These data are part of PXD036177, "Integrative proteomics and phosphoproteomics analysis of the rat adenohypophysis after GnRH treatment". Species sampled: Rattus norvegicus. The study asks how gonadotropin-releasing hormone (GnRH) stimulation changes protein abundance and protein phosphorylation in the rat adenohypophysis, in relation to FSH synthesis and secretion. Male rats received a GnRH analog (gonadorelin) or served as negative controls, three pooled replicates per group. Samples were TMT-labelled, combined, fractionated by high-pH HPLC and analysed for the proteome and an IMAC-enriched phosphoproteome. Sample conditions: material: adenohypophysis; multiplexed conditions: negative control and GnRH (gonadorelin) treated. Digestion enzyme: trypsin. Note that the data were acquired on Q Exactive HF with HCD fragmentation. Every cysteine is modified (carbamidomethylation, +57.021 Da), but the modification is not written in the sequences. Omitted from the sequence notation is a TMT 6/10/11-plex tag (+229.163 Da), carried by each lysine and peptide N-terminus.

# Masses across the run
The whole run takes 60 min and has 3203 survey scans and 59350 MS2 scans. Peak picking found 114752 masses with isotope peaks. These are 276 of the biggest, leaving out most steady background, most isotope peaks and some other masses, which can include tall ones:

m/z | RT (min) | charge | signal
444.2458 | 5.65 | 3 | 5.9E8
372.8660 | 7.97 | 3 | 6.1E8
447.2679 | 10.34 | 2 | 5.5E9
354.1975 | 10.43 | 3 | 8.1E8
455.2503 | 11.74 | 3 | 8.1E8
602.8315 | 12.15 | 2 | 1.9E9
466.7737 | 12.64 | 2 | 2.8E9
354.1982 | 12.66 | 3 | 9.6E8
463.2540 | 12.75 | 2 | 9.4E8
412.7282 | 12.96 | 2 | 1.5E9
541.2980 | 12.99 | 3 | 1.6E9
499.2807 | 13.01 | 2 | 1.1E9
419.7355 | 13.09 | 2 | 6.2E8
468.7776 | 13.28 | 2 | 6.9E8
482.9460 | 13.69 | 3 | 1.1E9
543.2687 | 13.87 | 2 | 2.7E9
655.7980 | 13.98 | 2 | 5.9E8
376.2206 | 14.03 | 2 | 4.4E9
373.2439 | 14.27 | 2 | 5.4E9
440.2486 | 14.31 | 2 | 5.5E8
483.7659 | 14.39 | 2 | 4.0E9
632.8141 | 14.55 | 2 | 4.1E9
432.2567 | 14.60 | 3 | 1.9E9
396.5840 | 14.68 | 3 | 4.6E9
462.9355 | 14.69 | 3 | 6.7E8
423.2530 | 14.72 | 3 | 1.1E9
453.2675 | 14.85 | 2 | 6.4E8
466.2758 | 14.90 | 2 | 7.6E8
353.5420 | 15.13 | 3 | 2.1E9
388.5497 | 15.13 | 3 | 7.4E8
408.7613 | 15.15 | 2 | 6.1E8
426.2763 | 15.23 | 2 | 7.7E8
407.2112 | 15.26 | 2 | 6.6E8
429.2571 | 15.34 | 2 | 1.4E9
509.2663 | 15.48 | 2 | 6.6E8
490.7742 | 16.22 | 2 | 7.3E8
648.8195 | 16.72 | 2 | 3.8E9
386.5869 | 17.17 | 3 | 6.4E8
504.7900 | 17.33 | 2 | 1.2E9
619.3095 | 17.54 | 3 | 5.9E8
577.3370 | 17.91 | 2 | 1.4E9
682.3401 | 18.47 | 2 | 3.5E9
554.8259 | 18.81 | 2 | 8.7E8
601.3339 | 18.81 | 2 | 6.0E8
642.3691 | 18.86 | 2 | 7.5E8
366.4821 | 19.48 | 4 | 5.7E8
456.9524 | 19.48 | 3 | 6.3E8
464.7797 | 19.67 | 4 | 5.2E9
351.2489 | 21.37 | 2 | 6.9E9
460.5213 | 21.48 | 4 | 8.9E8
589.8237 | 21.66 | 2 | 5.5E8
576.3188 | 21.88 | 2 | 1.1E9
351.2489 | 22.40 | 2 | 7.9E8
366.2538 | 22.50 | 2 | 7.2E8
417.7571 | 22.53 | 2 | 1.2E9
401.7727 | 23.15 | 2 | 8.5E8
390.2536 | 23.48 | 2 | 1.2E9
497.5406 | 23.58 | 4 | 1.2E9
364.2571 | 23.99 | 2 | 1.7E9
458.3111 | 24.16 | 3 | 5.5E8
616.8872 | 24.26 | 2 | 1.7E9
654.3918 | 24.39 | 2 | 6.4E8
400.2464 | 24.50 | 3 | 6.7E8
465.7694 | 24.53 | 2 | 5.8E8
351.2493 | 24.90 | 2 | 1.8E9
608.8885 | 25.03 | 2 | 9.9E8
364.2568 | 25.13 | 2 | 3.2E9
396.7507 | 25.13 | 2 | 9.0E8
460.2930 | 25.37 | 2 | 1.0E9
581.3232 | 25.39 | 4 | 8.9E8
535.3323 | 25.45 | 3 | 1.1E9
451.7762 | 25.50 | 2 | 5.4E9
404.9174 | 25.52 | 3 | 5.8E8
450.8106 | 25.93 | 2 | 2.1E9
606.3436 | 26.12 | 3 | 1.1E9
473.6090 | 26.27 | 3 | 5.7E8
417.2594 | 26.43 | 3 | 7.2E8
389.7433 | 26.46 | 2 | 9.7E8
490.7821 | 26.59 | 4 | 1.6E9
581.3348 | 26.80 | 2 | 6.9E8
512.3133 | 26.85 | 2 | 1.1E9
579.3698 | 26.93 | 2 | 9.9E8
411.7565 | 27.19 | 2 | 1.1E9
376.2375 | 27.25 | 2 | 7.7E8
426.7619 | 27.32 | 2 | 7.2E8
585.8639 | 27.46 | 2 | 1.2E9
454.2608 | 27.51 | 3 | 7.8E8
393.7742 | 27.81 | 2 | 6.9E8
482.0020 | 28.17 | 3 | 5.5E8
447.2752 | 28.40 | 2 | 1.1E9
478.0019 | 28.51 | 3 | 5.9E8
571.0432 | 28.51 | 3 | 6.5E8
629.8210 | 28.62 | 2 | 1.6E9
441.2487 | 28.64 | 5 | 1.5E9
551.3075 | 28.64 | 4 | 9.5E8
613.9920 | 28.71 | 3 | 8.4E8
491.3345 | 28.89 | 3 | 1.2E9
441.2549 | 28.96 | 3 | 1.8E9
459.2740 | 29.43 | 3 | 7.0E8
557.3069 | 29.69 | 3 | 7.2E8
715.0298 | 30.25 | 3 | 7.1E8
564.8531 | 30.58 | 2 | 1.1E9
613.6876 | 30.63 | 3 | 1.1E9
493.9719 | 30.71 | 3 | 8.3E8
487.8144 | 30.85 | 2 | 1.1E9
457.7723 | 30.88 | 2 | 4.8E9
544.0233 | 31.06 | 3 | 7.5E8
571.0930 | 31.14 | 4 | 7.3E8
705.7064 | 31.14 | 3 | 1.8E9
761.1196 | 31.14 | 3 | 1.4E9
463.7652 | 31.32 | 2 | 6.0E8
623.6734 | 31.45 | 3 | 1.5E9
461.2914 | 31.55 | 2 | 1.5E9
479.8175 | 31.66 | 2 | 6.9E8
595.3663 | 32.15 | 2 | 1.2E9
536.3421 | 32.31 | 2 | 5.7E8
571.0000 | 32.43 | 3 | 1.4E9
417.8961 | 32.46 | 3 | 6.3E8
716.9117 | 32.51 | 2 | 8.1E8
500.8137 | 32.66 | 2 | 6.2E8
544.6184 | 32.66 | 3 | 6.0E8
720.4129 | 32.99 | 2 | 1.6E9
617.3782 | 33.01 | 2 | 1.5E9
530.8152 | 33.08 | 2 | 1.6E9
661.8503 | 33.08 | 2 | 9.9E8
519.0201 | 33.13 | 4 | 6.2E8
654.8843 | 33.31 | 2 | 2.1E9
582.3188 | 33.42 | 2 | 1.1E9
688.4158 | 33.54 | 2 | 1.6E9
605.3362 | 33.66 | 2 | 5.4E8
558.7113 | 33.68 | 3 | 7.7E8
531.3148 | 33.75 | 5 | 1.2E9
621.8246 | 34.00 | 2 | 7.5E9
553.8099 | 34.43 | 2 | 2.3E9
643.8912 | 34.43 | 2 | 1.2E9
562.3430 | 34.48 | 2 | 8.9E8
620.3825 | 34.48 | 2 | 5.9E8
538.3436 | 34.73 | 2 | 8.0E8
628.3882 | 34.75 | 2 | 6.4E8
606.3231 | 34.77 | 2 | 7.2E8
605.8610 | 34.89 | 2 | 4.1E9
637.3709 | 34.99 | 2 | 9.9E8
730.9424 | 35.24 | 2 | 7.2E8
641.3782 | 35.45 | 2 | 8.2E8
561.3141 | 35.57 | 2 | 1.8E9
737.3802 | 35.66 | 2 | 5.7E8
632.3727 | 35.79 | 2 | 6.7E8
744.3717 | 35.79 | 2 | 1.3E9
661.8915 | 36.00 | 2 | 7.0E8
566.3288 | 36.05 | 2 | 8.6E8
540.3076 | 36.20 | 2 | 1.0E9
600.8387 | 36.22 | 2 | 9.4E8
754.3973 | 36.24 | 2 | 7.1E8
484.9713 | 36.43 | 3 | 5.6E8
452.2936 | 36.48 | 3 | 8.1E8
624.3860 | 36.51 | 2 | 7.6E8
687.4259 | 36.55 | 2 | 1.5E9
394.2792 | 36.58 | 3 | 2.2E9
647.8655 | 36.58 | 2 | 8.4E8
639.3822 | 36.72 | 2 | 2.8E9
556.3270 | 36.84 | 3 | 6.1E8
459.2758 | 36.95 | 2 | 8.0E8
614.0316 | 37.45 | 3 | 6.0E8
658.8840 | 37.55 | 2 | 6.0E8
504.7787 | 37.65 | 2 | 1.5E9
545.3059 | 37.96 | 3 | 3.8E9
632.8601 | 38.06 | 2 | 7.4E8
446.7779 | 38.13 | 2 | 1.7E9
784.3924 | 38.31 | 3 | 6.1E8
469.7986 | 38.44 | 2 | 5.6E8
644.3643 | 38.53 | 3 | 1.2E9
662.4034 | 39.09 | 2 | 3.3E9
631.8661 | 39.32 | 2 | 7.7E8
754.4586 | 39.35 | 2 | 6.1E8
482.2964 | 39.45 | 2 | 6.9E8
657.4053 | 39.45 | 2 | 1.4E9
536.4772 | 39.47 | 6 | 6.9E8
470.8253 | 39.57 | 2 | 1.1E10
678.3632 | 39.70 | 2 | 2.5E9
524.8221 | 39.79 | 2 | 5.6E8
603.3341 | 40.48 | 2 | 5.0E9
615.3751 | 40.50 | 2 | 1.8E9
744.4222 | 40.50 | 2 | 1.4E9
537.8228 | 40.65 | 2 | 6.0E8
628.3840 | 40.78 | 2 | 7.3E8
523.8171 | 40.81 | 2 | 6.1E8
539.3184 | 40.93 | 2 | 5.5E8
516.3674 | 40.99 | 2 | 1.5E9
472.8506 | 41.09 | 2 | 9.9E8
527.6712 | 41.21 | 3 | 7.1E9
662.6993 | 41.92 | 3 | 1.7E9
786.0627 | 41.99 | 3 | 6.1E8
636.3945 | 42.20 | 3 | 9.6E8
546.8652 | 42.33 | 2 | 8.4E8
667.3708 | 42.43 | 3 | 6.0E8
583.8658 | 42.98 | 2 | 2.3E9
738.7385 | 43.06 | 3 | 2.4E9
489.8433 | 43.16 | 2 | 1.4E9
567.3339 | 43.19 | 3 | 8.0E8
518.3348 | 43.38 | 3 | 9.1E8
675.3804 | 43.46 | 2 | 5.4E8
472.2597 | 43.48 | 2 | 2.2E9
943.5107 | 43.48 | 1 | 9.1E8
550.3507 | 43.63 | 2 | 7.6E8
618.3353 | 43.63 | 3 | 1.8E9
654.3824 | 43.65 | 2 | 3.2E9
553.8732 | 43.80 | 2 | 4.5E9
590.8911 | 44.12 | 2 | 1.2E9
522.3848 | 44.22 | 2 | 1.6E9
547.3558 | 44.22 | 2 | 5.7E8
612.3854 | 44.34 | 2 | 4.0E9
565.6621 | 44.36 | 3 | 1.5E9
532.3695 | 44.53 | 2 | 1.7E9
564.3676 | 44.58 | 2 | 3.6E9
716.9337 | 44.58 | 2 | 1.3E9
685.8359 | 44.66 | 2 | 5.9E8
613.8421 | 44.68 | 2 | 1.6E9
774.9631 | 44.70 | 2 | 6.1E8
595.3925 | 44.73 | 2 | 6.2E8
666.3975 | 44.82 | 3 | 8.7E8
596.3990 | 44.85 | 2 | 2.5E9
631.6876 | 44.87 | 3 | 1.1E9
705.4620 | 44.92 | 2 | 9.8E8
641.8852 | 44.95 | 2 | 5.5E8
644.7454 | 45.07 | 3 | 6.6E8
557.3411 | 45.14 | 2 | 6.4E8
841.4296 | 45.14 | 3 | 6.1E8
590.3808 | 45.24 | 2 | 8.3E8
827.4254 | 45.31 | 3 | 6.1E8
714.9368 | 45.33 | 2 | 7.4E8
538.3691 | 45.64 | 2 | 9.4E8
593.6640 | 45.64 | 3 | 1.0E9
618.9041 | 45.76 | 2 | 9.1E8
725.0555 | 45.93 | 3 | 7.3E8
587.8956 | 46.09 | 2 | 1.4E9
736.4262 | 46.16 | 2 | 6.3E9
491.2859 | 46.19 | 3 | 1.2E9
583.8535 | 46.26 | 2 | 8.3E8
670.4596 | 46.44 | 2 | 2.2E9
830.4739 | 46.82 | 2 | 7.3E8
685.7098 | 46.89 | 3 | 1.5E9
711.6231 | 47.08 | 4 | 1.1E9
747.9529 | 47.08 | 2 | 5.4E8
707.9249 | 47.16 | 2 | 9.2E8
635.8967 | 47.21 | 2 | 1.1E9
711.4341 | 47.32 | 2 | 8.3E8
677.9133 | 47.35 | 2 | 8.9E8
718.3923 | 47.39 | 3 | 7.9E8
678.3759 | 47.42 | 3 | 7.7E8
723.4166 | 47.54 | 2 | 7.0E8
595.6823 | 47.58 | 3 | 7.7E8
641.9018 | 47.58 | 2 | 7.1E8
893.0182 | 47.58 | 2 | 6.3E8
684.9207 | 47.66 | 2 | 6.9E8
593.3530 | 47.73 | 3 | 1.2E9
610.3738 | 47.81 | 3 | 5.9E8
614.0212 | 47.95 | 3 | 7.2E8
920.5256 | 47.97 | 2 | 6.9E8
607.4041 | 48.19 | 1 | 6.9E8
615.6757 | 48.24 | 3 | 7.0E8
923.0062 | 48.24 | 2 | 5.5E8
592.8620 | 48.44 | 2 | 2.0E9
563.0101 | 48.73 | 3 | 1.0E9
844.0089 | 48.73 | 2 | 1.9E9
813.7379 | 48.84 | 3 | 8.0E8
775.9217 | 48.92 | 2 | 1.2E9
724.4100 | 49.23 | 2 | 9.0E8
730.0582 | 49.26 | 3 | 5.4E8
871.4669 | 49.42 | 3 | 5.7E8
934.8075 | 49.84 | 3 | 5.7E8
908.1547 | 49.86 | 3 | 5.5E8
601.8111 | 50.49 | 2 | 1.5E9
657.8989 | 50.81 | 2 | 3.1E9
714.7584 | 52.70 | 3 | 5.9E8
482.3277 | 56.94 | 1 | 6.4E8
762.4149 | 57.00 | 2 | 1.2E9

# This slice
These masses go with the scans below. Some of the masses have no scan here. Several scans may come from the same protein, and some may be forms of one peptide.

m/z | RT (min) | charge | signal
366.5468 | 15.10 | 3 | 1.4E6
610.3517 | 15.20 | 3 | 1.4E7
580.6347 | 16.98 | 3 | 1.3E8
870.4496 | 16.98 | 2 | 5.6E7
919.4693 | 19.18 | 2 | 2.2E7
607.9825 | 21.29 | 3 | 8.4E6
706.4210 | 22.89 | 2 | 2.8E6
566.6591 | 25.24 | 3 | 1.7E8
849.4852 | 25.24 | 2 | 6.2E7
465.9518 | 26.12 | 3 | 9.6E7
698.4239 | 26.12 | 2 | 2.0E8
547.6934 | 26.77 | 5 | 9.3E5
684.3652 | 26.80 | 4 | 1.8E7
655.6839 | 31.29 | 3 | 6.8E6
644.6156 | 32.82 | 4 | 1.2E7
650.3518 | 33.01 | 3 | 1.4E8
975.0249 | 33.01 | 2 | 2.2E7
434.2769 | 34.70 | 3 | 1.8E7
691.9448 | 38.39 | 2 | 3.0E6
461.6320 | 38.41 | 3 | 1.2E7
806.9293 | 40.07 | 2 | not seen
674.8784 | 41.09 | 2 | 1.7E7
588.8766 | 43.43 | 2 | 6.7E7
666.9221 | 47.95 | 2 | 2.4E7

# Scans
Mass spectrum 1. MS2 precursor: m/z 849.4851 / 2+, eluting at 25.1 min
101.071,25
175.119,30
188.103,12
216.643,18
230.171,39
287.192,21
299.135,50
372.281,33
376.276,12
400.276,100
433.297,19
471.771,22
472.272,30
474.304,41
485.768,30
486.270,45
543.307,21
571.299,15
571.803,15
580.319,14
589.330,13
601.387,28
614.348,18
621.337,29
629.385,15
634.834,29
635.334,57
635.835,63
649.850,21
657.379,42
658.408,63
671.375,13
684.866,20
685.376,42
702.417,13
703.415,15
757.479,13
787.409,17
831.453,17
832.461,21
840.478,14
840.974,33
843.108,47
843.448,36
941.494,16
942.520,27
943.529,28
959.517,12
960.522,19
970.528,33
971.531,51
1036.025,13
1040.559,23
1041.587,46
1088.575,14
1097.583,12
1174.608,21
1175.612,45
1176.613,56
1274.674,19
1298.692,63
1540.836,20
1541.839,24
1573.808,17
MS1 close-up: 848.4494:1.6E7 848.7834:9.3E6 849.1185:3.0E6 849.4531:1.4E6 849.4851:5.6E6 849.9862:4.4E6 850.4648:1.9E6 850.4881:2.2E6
Proposed peptides:
- GLP[Oxidation]GSP[Oxidation]GNVGPAGK (0.70)
Interpreted peaks:
ion	m/z
y1	376.276
y2	433.297
y4	601.387
y5	658.408
y6	757.479
y9	1041.587
y12	1298.692
y12^2	649.850
b1	287.192
b2	400.276
b5	657.379
b8	941.494
b9	1040.559
b10	1097.583
b11-18	1176.613
a2	372.281
a5	629.385
precursor-18^2	840.478
precursor-17^2	840.974
cleaved tag	230.171

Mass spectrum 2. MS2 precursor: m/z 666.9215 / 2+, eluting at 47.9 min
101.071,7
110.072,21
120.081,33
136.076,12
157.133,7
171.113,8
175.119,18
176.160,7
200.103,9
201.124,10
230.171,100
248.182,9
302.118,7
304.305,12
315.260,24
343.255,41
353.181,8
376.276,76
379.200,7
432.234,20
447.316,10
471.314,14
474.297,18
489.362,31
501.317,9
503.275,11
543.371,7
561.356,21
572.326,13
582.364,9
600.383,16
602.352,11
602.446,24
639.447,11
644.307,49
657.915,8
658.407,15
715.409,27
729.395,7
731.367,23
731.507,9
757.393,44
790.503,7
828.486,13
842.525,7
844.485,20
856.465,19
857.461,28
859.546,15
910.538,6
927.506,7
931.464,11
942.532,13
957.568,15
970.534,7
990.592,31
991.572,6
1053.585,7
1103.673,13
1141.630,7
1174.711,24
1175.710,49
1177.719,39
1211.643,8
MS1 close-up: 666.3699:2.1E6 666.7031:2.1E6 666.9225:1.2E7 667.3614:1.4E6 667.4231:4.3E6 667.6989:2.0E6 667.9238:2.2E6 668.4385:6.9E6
Proposed peptides:
- LMQELLK (0.98)
Interpreted peaks:
ion	m/z
y1	376.276
y2	489.362
y3	602.446
y5	859.546
y6	990.592
b1	343.255
b2	474.297
b3	602.352
b5	844.485
b6	957.568
y5-17	842.525
a1	315.260
precursor-18^2	657.915
precursor-17^2	658.407
immonium Q	101.071
cleaved tag	230.171
Probably co-isolated: SDPDLVAQNIDVVLNR (3+, m/z 666.37): y1 175.119, b2 432.234, y4 501.317, y5 600.383, b4 644.307, y6 715.409, b5 757.393, b6 856.465, b7 927.506, y10 1141.630

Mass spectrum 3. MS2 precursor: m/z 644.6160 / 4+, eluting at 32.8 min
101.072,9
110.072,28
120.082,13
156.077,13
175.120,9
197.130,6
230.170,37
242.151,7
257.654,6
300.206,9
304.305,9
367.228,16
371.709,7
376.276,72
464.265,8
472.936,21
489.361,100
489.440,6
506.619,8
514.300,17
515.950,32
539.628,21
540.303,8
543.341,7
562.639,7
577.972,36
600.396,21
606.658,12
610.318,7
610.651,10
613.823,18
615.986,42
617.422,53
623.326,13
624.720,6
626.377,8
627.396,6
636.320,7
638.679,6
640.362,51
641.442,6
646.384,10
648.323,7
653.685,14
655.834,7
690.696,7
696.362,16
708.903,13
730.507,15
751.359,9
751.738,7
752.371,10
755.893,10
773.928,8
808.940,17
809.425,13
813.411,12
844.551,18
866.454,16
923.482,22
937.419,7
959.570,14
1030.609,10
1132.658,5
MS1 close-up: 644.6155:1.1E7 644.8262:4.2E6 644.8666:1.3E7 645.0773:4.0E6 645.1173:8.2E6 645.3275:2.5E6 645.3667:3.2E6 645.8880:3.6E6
Proposed peptides: not identified

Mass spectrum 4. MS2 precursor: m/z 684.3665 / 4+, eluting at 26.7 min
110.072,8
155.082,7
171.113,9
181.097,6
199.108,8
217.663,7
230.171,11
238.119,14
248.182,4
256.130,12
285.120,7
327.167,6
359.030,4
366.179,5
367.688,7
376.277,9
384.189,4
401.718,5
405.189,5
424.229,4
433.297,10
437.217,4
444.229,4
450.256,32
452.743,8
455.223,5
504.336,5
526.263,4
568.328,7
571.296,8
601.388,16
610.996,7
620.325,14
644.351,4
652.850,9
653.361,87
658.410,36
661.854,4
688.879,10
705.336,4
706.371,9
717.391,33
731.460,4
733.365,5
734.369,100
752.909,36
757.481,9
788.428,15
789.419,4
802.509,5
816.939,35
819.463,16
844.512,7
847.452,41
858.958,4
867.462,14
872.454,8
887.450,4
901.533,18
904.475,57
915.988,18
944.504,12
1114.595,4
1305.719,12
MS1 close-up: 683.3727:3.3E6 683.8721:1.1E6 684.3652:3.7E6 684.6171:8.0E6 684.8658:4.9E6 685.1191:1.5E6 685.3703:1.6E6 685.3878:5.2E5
Proposed peptides:
- GYP[Oxidation]GNIGPTGAAGAP[Oxidation]GPHGSVGPAGK (0.70)
Interpreted peaks:
ion	m/z
y1	376.277
y2	433.297
y3	504.336
y4	601.388
y5	658.410
y6	757.481
y7	844.512
y8	901.533
y10^2	568.328
y12	1305.719
y12^2	653.361
y13^2	688.879
y14^2	717.391
y15^2	752.909
y16^2	788.428
y17^2	816.939
y18^2	867.462
y19^2	915.988
y19^3	610.996
y20^2	944.504
b2	450.256
b4	620.325
b5	734.369
b6	847.452
b7	904.475
y12-18^2	644.351
b7-17	887.450
a5	706.371
a6	819.463
internal GP	155.082
internal IG	171.113
internal PT-18	181.097
internal PT	199.108
internal GPT-18	238.119
internal GPT	256.130
internal P[Oxidation]GN	285.120
internal PTGA	327.167
internal P[Oxidation]GPH	405.189
internal P[Oxidation]GNIG	455.223
immonium H	110.072
cleaved tag	230.171

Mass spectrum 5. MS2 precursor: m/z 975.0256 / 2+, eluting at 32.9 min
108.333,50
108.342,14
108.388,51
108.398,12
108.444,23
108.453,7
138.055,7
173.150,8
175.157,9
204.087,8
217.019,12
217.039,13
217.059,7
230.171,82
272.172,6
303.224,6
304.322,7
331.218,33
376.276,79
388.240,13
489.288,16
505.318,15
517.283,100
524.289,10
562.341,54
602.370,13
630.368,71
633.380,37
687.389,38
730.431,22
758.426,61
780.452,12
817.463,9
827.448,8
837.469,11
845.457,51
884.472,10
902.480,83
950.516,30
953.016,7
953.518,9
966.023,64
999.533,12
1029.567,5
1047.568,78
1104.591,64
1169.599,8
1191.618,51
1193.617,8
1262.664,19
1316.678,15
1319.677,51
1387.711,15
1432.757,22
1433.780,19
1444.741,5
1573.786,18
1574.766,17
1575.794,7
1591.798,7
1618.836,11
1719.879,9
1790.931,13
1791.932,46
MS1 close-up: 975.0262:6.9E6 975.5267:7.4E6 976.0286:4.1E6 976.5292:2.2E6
Proposed peptides:
- TGEIGASGPP[Oxidation]GFAGEK (0.90)
Interpreted peaks:
ion	m/z
y1	376.276
y2	505.318
y3	562.341
y4	633.380
y5	780.452
y6	837.469
y7	950.516
y8	1047.568
y8^2	524.289
y9	1104.591
y10	1191.618
y11	1262.664
y12	1319.677
y13	1432.757
y15	1618.836
b1	331.218
b2	388.240
b3	517.283
b4	630.368
b5	687.389
b6	758.426
b7	845.457
b8	902.480
b9	999.533
b11	1169.599
b12	1316.678
b13	1387.711
b14	1444.741
b15	1573.786
y8-18	1029.567
b7-18	827.448
b8-18	884.472
a1	303.224
a3	489.288
a4	602.370
a6	730.431
a7	817.463
precursor-18^2	966.023
cleaved tag	230.171

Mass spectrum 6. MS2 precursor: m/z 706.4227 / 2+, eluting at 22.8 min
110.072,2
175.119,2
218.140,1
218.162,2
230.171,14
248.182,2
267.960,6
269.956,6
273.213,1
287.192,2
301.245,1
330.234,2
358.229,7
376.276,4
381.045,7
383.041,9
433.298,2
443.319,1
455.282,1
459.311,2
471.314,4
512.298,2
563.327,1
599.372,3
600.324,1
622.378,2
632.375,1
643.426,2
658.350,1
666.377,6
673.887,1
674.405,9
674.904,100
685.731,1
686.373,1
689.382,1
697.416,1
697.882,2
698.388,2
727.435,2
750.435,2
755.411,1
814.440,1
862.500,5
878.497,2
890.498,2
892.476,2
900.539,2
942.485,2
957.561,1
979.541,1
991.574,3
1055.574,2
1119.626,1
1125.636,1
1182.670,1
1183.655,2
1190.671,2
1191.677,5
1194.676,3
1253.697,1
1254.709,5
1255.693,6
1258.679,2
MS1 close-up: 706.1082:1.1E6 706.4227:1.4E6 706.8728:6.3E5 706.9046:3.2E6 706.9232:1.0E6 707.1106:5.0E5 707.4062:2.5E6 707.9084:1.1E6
Proposed peptides:
- GPAGP[Oxidation]SGPIGK (0.35)
Interpreted peaks:
ion	m/z
y1	376.276
y2	433.298
y7	900.539
y8	957.561
y10^2	563.327
b1	287.192
b3	455.282
b9	979.541
precursor-18^2	697.416
cleaved tag	230.171

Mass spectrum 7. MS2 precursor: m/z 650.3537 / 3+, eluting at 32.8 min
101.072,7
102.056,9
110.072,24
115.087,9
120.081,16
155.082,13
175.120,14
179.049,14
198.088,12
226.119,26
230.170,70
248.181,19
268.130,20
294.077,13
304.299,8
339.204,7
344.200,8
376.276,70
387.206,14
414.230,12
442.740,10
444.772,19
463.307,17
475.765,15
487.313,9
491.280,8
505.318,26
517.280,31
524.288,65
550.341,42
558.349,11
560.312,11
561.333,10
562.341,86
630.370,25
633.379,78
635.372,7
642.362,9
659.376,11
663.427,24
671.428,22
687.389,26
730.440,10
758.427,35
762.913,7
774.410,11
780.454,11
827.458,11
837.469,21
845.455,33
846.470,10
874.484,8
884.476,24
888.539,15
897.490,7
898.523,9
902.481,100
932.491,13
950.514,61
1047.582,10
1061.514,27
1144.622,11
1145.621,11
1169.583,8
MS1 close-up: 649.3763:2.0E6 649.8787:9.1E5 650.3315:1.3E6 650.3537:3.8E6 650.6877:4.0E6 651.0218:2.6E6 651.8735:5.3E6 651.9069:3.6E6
Same neutral mass as scan 5, in a different charge state and at about the same time. The peaks in common include that scan's y2, y3, y4, y5, y6, y7, y8 and y8^2.
Proposed peptides:
- TGEIGASGPP[Oxidation]GFAGEK (0.90)
Interpreted peaks:
ion	m/z
y1	376.276
y2	505.318
y3	562.341
y4	633.379
y5	780.454
y6	837.469
y7	950.514
y7^2	475.765
y8	1047.582
y8^2	524.288
b3	517.280
b4	630.370
b5	687.389
b6	758.427
b7	845.455
b8	902.481
b11	1169.583
y2-18	487.313
y7-18	932.491
b7-18	827.458
b8-18	884.476
a8	874.484
internal GP	155.082
internal GPP[Oxidation]	268.130
immonium E	102.056
immonium F	120.081
cleaved tag	230.170

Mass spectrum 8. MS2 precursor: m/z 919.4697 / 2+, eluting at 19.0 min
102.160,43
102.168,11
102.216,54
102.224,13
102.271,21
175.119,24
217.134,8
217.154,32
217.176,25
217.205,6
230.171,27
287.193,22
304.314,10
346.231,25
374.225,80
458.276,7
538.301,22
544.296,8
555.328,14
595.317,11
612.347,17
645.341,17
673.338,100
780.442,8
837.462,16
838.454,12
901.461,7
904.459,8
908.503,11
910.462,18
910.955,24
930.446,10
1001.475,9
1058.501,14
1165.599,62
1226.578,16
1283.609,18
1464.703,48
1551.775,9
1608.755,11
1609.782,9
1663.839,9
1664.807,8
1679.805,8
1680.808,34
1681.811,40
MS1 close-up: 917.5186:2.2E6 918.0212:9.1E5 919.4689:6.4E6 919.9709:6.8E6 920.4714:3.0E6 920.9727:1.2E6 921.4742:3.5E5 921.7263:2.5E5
Proposed peptides:
- GSP[Oxidation]GEP[Oxidation]GSAGPAGPP[Oxidation]GLR (0.75)
Interpreted peaks:
ion	m/z
y1	175.119
y4	458.276
y5	555.328
y6	612.347
y8	780.442
y9	837.462
y10	908.503
y13	1165.599
y16	1464.703
b1	287.193
b2	374.225
b4	544.296
b5	673.338
b8	930.446
b9	1001.475
b10	1058.501
b12	1226.578
b13	1283.609
b17	1663.839
y5-17	538.301
y6-17	595.317
a2	346.231
a5	645.341
precursor-18^2	910.462
precursor-17^2	910.955
cleaved tag	230.171

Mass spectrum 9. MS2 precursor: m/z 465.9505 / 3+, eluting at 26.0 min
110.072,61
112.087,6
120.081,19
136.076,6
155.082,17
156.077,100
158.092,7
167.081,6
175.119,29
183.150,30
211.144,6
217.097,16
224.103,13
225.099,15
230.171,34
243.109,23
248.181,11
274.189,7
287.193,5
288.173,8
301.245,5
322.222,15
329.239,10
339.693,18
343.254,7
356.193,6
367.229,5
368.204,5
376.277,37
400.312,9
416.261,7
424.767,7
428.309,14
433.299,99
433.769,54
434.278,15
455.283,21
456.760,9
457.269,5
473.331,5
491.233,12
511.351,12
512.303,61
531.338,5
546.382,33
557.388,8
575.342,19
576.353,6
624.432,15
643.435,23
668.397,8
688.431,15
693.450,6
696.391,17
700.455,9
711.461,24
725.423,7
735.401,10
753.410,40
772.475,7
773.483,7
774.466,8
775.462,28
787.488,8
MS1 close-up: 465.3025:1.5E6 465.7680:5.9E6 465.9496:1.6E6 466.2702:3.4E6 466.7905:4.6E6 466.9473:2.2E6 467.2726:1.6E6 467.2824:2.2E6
Proposed peptides:
- GPAGPSGPIGK (0.99)
Interpreted peaks:
ion	m/z
y1	376.277
y2	433.299
y3	546.382
y4	643.435
y4^2	322.222
y5	700.455
y6	787.488
b1	287.193
b3	455.283
b4	512.303
b6	696.391
b7	753.410
y7-18^2	433.769
b7-18	735.401
a6	668.397
cleaved tag	230.171

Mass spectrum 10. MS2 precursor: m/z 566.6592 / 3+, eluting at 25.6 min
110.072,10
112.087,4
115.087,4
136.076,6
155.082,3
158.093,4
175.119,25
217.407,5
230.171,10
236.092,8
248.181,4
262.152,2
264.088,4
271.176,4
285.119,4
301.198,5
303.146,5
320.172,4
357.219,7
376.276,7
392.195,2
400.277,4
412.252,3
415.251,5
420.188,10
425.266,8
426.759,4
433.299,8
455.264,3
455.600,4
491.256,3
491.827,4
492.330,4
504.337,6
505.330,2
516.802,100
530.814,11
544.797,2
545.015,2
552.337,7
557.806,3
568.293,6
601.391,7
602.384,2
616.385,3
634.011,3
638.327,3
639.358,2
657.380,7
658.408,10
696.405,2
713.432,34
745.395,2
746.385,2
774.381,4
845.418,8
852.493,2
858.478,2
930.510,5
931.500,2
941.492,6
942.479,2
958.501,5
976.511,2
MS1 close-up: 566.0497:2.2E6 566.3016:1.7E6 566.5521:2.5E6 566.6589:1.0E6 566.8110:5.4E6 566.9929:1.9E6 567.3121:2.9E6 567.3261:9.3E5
Proposed peptides:
- GLP[Oxidation]GSP[Oxidation]GNVGPAGK (0.70)
Interpreted peaks:
ion	m/z
y1	376.276
y2	433.299
y3	504.337
y4	601.391
y4^2	301.198
y5	658.408
b2	400.277
b5	657.380
b8	941.492
b4-18	552.337
cleaved tag	230.171

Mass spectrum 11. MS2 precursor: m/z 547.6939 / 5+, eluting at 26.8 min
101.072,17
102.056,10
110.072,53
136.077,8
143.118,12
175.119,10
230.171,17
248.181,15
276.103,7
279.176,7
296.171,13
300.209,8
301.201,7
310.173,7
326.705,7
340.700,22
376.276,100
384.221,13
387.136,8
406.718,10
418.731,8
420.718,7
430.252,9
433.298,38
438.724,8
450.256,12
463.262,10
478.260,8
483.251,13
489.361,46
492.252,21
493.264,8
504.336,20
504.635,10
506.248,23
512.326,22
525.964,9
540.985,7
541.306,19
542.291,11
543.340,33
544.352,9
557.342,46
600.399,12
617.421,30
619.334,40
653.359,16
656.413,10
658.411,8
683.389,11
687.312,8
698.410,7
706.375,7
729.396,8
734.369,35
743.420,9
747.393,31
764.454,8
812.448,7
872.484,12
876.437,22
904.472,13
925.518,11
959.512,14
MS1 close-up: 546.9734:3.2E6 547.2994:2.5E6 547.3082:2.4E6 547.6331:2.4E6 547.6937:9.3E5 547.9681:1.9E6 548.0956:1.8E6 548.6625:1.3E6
Proposed peptides:
- GYP[Oxidation]GNIGPTGAAGAP[Oxidation]GPHGSVGPAGK (0.35)
Interpreted peaks:
ion	m/z
y1	376.276
y2	433.298
y3	504.336
y4^2	301.201
y5	658.411
y12^2	653.359
b2	450.256
b5	734.369
b7	904.472
a5	706.375
immonium H	110.072
immonium Y	136.077
cleaved tag	230.171

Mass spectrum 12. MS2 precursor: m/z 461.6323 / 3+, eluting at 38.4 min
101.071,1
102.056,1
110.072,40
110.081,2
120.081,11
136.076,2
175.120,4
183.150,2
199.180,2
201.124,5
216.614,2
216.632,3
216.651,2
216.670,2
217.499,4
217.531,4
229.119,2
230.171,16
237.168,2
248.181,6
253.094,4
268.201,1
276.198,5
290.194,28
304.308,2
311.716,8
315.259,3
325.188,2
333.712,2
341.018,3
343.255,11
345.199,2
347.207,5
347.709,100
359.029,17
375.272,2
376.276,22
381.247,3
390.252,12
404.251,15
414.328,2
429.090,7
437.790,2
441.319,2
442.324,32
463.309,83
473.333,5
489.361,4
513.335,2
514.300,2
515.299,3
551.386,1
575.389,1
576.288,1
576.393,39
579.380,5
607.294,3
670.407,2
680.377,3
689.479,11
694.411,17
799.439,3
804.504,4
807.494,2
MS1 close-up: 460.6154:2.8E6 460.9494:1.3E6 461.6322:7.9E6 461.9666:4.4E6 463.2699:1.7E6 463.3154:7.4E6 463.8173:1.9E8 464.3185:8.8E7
Proposed peptides:
- IVHDLISK (0.99)
Interpreted peaks:
ion	m/z
y1	376.276
y2	463.309
y3	576.393
y4	689.479
y5	804.504
b1	343.255
b2	442.324
b3	579.380
b3^2	290.194
b4	694.411
b4^2	347.709
b5	807.494
b5^2	404.251
a1	315.259
a2	414.328
a3	551.386
internal IS	201.124
internal DL	229.119
internal HD	253.094
immonium H	110.072
cleaved tag	230.171

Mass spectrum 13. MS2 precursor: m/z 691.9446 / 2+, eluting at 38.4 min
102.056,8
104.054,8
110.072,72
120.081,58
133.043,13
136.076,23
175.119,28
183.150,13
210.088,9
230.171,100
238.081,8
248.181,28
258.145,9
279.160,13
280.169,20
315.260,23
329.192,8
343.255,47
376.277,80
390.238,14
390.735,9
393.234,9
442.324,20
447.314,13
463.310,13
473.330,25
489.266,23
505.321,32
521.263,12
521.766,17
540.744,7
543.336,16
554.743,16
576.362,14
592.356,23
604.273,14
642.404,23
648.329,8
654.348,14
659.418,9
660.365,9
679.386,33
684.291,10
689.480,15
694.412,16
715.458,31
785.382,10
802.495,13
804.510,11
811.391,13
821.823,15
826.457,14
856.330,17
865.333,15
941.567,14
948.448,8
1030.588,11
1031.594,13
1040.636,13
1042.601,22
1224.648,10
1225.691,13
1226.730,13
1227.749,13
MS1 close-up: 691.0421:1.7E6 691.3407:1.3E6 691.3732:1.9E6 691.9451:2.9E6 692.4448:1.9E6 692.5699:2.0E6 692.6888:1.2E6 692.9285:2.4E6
The same neutral mass as scan 12, in a different charge state and at about the same time. The peaks in common include scan 12's b1, b2, b4, y1, y2, y4 and y5.
Proposed peptides:
- IVHDLISK (0.99)
Interpreted peaks:
ion	m/z
y1	376.277
y2	463.310
y4	689.480
y5	804.510
y6	941.567
y7	1040.636
b1	343.255
b2	442.324
b4	694.412
a1	315.260
immonium H	110.072
cleaved tag	230.171
Probably co-isolated: ETGMYHCVCCDSPLFSSEK (4+, m/z 692.07): y2 505.321, y3 592.356, b4 648.329, y4 679.386, b5 811.391, y5 826.457, b6 948.448

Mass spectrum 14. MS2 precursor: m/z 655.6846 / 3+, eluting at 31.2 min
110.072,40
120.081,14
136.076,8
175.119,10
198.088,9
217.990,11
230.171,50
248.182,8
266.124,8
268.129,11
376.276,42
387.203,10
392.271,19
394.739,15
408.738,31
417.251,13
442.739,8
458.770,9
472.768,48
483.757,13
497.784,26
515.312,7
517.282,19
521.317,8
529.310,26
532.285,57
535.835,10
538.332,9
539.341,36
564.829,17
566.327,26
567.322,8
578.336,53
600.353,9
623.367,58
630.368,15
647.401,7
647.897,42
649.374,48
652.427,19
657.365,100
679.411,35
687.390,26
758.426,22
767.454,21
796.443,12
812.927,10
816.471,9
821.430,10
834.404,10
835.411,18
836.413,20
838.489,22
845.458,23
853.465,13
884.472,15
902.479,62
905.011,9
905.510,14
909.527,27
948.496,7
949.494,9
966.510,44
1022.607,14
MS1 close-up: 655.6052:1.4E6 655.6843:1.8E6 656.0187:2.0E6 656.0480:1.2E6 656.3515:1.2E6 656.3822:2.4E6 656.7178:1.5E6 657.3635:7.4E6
Proposed peptides: no peptide assigned

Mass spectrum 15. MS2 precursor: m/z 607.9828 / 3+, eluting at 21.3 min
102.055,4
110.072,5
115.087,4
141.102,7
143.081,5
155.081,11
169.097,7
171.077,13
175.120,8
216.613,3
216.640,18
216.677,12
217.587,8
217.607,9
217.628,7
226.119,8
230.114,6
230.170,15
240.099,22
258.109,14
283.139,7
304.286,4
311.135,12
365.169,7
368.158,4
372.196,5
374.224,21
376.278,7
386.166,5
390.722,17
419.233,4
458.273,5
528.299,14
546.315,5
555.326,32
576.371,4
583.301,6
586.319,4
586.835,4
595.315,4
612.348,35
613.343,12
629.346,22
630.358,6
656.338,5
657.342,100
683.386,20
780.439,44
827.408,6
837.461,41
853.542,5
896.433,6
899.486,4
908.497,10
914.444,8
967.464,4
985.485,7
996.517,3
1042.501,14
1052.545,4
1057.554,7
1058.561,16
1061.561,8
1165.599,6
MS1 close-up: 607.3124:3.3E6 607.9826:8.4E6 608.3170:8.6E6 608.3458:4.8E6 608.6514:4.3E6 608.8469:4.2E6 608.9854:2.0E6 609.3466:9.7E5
Proposed peptides:
- GSPGEP[Oxidation]GSAGPAGPP[Oxidation]GLR (0.75)
Interpreted peaks:
ion	m/z
y1	175.120
y4	458.273
y5	555.326
y6	612.348
y7	683.386
y8	780.439
y8^2	390.722
y9	837.461
y9^2	419.233
y10	908.497
y12	1052.545
y13	1165.599
y13^2	583.301
b2	374.224
b4	528.299
b5	657.342
b7	827.408
b8	914.444
b9	985.485
b10	1042.501
y6-17	595.315
b8-18	896.433
b9-18	967.464
a5	629.346
internal PA-28	141.102
internal P[Oxidation]G-28	143.081
internal PG	155.081
internal PA	169.097
internal P[Oxidation]G	171.077
internal AGP	226.119
internal P[Oxidation]GS-18	240.099
internal P[Oxidation]GS	258.109
internal GPAG	283.139
internal P[Oxidation]GSAG	386.166
immonium E	102.055
cleaved tag	230.170

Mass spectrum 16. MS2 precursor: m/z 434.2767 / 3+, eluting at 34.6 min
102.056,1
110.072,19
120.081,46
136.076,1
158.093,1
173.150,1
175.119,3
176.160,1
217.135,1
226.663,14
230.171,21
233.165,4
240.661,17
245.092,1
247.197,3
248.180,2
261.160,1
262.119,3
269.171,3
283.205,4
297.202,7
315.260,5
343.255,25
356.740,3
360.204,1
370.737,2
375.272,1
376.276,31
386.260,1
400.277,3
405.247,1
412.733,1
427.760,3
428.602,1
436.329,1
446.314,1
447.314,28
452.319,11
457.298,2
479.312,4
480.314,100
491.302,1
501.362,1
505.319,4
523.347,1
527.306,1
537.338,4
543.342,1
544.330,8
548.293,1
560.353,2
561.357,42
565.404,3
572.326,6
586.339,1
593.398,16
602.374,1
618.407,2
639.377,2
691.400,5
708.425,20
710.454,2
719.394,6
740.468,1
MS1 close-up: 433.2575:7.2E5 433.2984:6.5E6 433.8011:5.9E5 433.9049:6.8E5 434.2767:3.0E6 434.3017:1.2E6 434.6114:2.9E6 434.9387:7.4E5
Proposed peptides:
- LHIFNAK (0.99)
Interpreted peaks:
ion	m/z
y1	376.276
y2	447.314
y3	561.357
y4	708.425
b1	343.255
b2	480.314
b2^2	240.661
b3	593.398
b3^2	297.202
b4	740.468
b4^2	370.737
b5^2	427.760
y3-17	544.330
y4-17	691.400
a1	315.260
a2	452.319
a3	565.404
precursor-17^3	428.602
internal IF-28	233.165
internal IF	261.160
internal FN	262.119
immonium H	110.072
immonium F	120.081
cleaved tag	230.171

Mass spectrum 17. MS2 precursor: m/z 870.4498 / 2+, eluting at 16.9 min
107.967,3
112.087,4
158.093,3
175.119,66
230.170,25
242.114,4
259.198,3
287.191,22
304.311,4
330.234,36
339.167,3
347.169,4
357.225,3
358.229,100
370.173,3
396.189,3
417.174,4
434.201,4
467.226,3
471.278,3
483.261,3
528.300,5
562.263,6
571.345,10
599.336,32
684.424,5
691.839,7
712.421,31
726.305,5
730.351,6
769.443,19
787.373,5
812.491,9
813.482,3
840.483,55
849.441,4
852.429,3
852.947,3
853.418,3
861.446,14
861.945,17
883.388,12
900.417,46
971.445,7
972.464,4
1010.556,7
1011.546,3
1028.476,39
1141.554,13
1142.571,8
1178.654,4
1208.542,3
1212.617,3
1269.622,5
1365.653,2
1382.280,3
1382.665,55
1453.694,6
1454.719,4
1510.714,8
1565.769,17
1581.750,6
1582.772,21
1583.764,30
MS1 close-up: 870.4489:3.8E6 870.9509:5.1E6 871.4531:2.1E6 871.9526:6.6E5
Proposed peptides:
- GAP[Oxidation]GAIGAP[Oxidation]GPAGASGDR (0.90)
Interpreted peaks:
ion	m/z
y1	175.119
y3	347.169
y4	434.201
y6	562.263
y8	730.351
y9	787.373
y10	900.417
y11	971.445
y12	1028.476
y13	1141.554
y14	1212.617
y15	1269.622
y16	1382.665
y16^2	691.839
y17	1453.694
b1	287.191
b2	358.229
b3	471.278
b4	528.300
b5	599.336
b6	712.421
b7	769.443
b8	840.483
b10	1010.556
b12	1178.654
b17	1565.769
y1-17	158.093
y4-17	417.174
y10-17	883.388
y16-17	1365.653
a1	259.198
a2	330.234
a5	571.345
a6	684.424
precursor-18^2	861.446
precursor-17^2	861.945
internal AP[Oxidation]G	242.114
internal AP[Oxidation]GP	339.167
internal P[Oxidation]GPAG	396.189
internal P[Oxidation]GPAGA	467.226
internal P[Oxidation]GAIGA	483.261
immonium R-17	112.087
cleaved tag	230.170

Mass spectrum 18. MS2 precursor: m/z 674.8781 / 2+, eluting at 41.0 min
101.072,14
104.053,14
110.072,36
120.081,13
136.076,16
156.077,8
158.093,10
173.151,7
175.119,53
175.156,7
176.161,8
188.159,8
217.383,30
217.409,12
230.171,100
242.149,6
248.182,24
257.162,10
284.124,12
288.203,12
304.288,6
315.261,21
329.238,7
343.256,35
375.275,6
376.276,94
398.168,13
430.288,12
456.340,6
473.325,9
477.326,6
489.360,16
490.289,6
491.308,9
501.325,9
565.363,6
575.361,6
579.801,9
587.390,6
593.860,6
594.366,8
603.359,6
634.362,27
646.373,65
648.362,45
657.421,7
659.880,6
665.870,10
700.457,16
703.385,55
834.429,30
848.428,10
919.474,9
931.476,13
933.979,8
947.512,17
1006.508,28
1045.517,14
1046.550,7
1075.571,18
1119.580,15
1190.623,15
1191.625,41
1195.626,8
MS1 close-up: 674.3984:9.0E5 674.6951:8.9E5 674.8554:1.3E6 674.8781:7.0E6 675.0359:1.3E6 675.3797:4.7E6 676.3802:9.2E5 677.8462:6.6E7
Proposed peptides:
- LSASDMLQVR (0.99)
Interpreted peaks:
ion	m/z
y1	175.119
y5	646.373
y7	848.428
y8	919.474
y9	1006.508
b1	343.256
b2	430.288
b3	501.325
b5	703.385
b6	834.429
b7	947.512
b8	1075.571
y1-17	158.093
y2-17	257.162
a1	315.261
precursor-18^2	665.870
immonium Q	101.072
immonium M	104.053
cleaved tag	230.171

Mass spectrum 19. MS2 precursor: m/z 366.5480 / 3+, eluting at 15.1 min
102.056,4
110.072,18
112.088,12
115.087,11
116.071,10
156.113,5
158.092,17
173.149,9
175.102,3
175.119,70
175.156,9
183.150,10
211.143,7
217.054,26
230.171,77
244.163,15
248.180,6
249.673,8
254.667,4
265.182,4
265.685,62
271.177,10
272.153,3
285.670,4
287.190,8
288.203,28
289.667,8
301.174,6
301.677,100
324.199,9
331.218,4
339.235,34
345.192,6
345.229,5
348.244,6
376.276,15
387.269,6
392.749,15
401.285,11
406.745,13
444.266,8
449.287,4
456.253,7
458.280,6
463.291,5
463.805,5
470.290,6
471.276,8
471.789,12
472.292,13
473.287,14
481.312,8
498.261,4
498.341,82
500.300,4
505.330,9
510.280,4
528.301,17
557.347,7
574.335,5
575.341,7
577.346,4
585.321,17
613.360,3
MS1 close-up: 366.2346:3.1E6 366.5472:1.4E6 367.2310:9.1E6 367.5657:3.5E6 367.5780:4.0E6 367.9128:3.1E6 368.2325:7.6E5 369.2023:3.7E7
Proposed peptides:
- GPSGPQGIR (0.99)
Interpreted peaks:
ion	m/z
y1	175.119
y2	288.203
y3	345.229
y4	473.287
y5^2	285.670
b1	287.190
b3	471.276
b4	528.301
y1-17	158.092
y2-17	271.177
y4-17	456.253
b4-18	510.280
a4	500.300
immonium R-17	112.088
cleaved tag	230.171

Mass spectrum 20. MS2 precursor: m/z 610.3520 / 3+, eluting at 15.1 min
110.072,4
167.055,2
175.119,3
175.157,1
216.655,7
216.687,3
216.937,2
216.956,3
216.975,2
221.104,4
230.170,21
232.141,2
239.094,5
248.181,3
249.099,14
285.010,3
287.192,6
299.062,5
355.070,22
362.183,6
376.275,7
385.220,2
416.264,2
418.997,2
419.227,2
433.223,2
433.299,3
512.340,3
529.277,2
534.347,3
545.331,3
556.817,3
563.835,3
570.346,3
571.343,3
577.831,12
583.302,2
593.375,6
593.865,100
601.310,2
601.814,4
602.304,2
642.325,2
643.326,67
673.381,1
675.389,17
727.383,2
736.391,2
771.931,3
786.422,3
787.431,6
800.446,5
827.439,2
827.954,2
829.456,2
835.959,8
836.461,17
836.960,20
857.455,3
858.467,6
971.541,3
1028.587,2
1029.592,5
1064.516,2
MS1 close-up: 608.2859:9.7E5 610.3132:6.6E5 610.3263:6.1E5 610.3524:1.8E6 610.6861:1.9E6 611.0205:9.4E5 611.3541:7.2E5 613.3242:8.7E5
Proposed peptides:
- GPSGDPGKP[Oxidation]GEK (0.40)
Interpreted peaks:
ion	m/z
y1	376.275
y4	675.389
y6^2	545.331
y7^2	593.865
y11^2	771.931
b1	287.192
b5	643.326
b8^2	577.831
b11^2	727.383
internal PGK	512.340
cleaved tag	230.170

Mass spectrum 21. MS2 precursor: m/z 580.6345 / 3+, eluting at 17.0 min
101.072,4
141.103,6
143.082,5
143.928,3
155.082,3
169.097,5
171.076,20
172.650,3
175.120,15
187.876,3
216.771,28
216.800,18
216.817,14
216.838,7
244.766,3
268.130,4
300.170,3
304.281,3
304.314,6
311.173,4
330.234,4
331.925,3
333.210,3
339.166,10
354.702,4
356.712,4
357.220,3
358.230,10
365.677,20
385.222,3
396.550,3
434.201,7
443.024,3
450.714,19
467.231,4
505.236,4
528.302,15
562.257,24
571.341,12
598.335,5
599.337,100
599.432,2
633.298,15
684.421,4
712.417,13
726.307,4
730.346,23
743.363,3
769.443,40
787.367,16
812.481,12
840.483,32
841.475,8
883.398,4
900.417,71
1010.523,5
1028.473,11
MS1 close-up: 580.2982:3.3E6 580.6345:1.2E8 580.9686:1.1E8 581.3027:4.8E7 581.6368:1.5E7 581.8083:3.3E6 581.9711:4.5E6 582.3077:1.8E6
The same neutral mass as scan 17, at another charge and at about the same time. Shared peaks include scan 17's b8, y1, y4, y6, y8, y9, y10 and y12.
Proposed peptides:
- GAP[Oxidation]GAIGAP[Oxidation]GPAGASGDR (0.75)
Interpreted peaks:
ion	m/z
y1	175.120
y4	434.201
y5	505.236
y6	562.257
y7	633.298
y8	730.346
y8^2	365.677
y9	787.367
y10	900.417
y10^2	450.714
y12	1028.473
b2	358.230
b4	528.302
b5	599.337
b6	712.417
b7	769.443
b8	840.483
y10-17	883.398
a2	330.234
a5	571.341
a6	684.421
a8	812.481
internal PA-28	141.103
internal P[Oxidation]G-28	143.082
internal GP	155.082
internal PA	169.097
internal P[Oxidation]G	171.076
internal P[Oxidation]GP	268.130
internal AP[Oxidation]GP	339.166

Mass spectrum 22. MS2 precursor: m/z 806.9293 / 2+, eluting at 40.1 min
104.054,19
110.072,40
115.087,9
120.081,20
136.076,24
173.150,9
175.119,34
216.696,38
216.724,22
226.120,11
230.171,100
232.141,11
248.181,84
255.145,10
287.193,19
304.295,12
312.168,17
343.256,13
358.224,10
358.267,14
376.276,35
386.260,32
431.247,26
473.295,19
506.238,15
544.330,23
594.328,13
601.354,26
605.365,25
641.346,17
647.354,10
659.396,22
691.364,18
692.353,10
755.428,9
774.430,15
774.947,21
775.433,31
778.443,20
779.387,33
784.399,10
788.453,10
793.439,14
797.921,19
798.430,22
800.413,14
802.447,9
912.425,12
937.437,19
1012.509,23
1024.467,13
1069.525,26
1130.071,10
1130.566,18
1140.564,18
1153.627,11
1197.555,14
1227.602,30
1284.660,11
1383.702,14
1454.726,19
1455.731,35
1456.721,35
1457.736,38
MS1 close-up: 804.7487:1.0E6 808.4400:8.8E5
Proposed peptides:
- GVSAGPGPMGLMGPR (0.99)
Interpreted peaks:
ion	m/z
y1	175.119
y10	1012.509
y11	1069.525
y12	1140.564
y13	1227.602
b1	287.193
b2	386.260
b3	473.295
b4	544.330
b5	601.354
b7	755.428
b11	1153.627
b12	1284.660
y2-17	255.145
y3-17	312.168
a2	358.267
precursor-18^2	797.921
precursor-17^2	798.430
internal AGP	226.120
immonium M	104.054
cleaved tag	230.171

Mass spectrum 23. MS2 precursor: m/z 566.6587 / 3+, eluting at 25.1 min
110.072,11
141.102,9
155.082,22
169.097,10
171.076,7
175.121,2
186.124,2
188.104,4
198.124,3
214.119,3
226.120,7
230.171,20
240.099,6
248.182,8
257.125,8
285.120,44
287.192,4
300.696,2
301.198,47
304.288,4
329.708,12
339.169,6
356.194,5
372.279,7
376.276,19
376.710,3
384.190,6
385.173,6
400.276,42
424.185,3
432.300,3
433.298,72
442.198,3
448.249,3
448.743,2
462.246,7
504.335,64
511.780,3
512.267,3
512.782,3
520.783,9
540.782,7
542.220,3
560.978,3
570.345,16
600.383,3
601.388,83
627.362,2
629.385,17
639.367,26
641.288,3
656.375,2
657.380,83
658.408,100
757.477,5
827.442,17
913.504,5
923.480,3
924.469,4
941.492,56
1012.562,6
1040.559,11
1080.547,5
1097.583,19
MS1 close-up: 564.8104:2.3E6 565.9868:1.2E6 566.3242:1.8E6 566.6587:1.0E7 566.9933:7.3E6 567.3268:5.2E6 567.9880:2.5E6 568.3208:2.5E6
Proposed peptides:
- GLP[Oxidation]GSP[Oxidation]GNVGPAGK (0.75)
Interpreted peaks:
ion	m/z
y1	376.276
y2	433.298
y3	504.335
y4	601.388
y4^2	301.198
y5	658.408
y5^2	329.708
y6	757.477
b1	287.192
b2	400.276
b4	570.345
b5	657.380
b7	827.442
b8	941.492
b9	1040.559
b10	1097.583
y9-17^2	512.782
b5-18	639.367
b8-18	923.480
b8-17	924.469
b10-17	1080.547
a2	372.279
a5	629.385
a9	1012.562
precursor-17^3	560.978
internal PA-28	141.102
internal GP	155.082
internal PA	169.097
internal P[Oxidation]G	171.076
internal NV-28	186.124
internal NV	214.119
internal GPA	226.120
internal P[Oxidation]GN	285.120
internal P[Oxidation]GNV	384.190
internal P[Oxidation]GSP[Oxidation]GN	542.220
cleaved tag	230.171

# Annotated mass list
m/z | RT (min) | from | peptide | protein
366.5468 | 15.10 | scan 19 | GPSGPQGIR | Col1a2
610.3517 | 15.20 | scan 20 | GPSGDPGKP[Oxidation]GEK (only a guess) | Col1a2, if the peptide is right
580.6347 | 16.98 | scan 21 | GAP[Oxidation]GAIGAP[Oxidation]GPAGASGDR (uncertain) | Col1a2, if the peptide is right
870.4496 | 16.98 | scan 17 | GAP[Oxidation]GAIGAP[Oxidation]GPAGASGDR | Col1a2
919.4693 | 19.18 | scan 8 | GSP[Oxidation]GEP[Oxidation]GSAGPAGPP[Oxidation]GLR (uncertain) | Col1a2, if the peptide is right
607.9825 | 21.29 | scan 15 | GSPGEP[Oxidation]GSAGPAGPP[Oxidation]GLR (uncertain) | Col1a2, if the peptide is right
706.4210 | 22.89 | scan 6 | GPAGP[Oxidation]SGPIGK (only a guess) | Col1a2, if the peptide is right
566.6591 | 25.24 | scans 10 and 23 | GLP[Oxidation]GSP[Oxidation]GNVGPAGK (uncertain) | Col1a2, if the peptide is right
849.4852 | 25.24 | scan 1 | GLP[Oxidation]GSP[Oxidation]GNVGPAGK (uncertain) | Col1a2, if the peptide is right
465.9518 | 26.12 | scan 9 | GPAGPSGPIGK | Col1a2
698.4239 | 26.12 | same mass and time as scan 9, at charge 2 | GPAGPSGPIGK | Col1a2
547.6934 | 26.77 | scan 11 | GYP[Oxidation]GNIGPTGAAGAP[Oxidation]GPHGSVGPAGK (only a guess) | Col1a2, if the peptide is right
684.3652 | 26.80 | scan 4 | GYP[Oxidation]GNIGPTGAAGAP[Oxidation]GPHGSVGPAGK (uncertain) | Col1a2, if the peptide is right
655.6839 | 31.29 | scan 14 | unassigned | -
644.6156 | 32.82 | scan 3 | unassigned | -
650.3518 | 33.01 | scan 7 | TGEIGASGPP[Oxidation]GFAGEK | Col1a2
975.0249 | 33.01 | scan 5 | TGEIGASGPP[Oxidation]GFAGEK | Col1a2
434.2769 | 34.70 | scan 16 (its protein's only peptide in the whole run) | LHIFNAK | Phf6 (rests on one peptide)
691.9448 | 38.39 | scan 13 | IVHDLISK | Mms19
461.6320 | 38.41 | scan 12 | IVHDLISK | Mms19
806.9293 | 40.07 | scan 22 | GVSAGPGPMGLMGPR | Col1a2
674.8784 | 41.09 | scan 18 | LSASDMLQVR | Wdr48
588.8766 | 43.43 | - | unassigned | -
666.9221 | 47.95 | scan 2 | LMQELLK | Mms19

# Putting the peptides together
- Scans 2, 12 and 13: 2 peptides of MMS19 nucleotide excision repair protein (Mms19, M0R6T4). These scans cover residues 197-204 and 738-744 of its 1031 residues.
- Scans 5, 7, 9, 17, 19 and 22: 5 peptides of Collagen alpha-2(I) chain (Col1a2, P02466). These scans cover residues 91-105, 682-699, 837-852, 1003-1011 and 1060-1070 of its 1372 residues. Scans 1, 4, 6, 8, 10, 11, 15, 20, 21 and 23 may belong here too.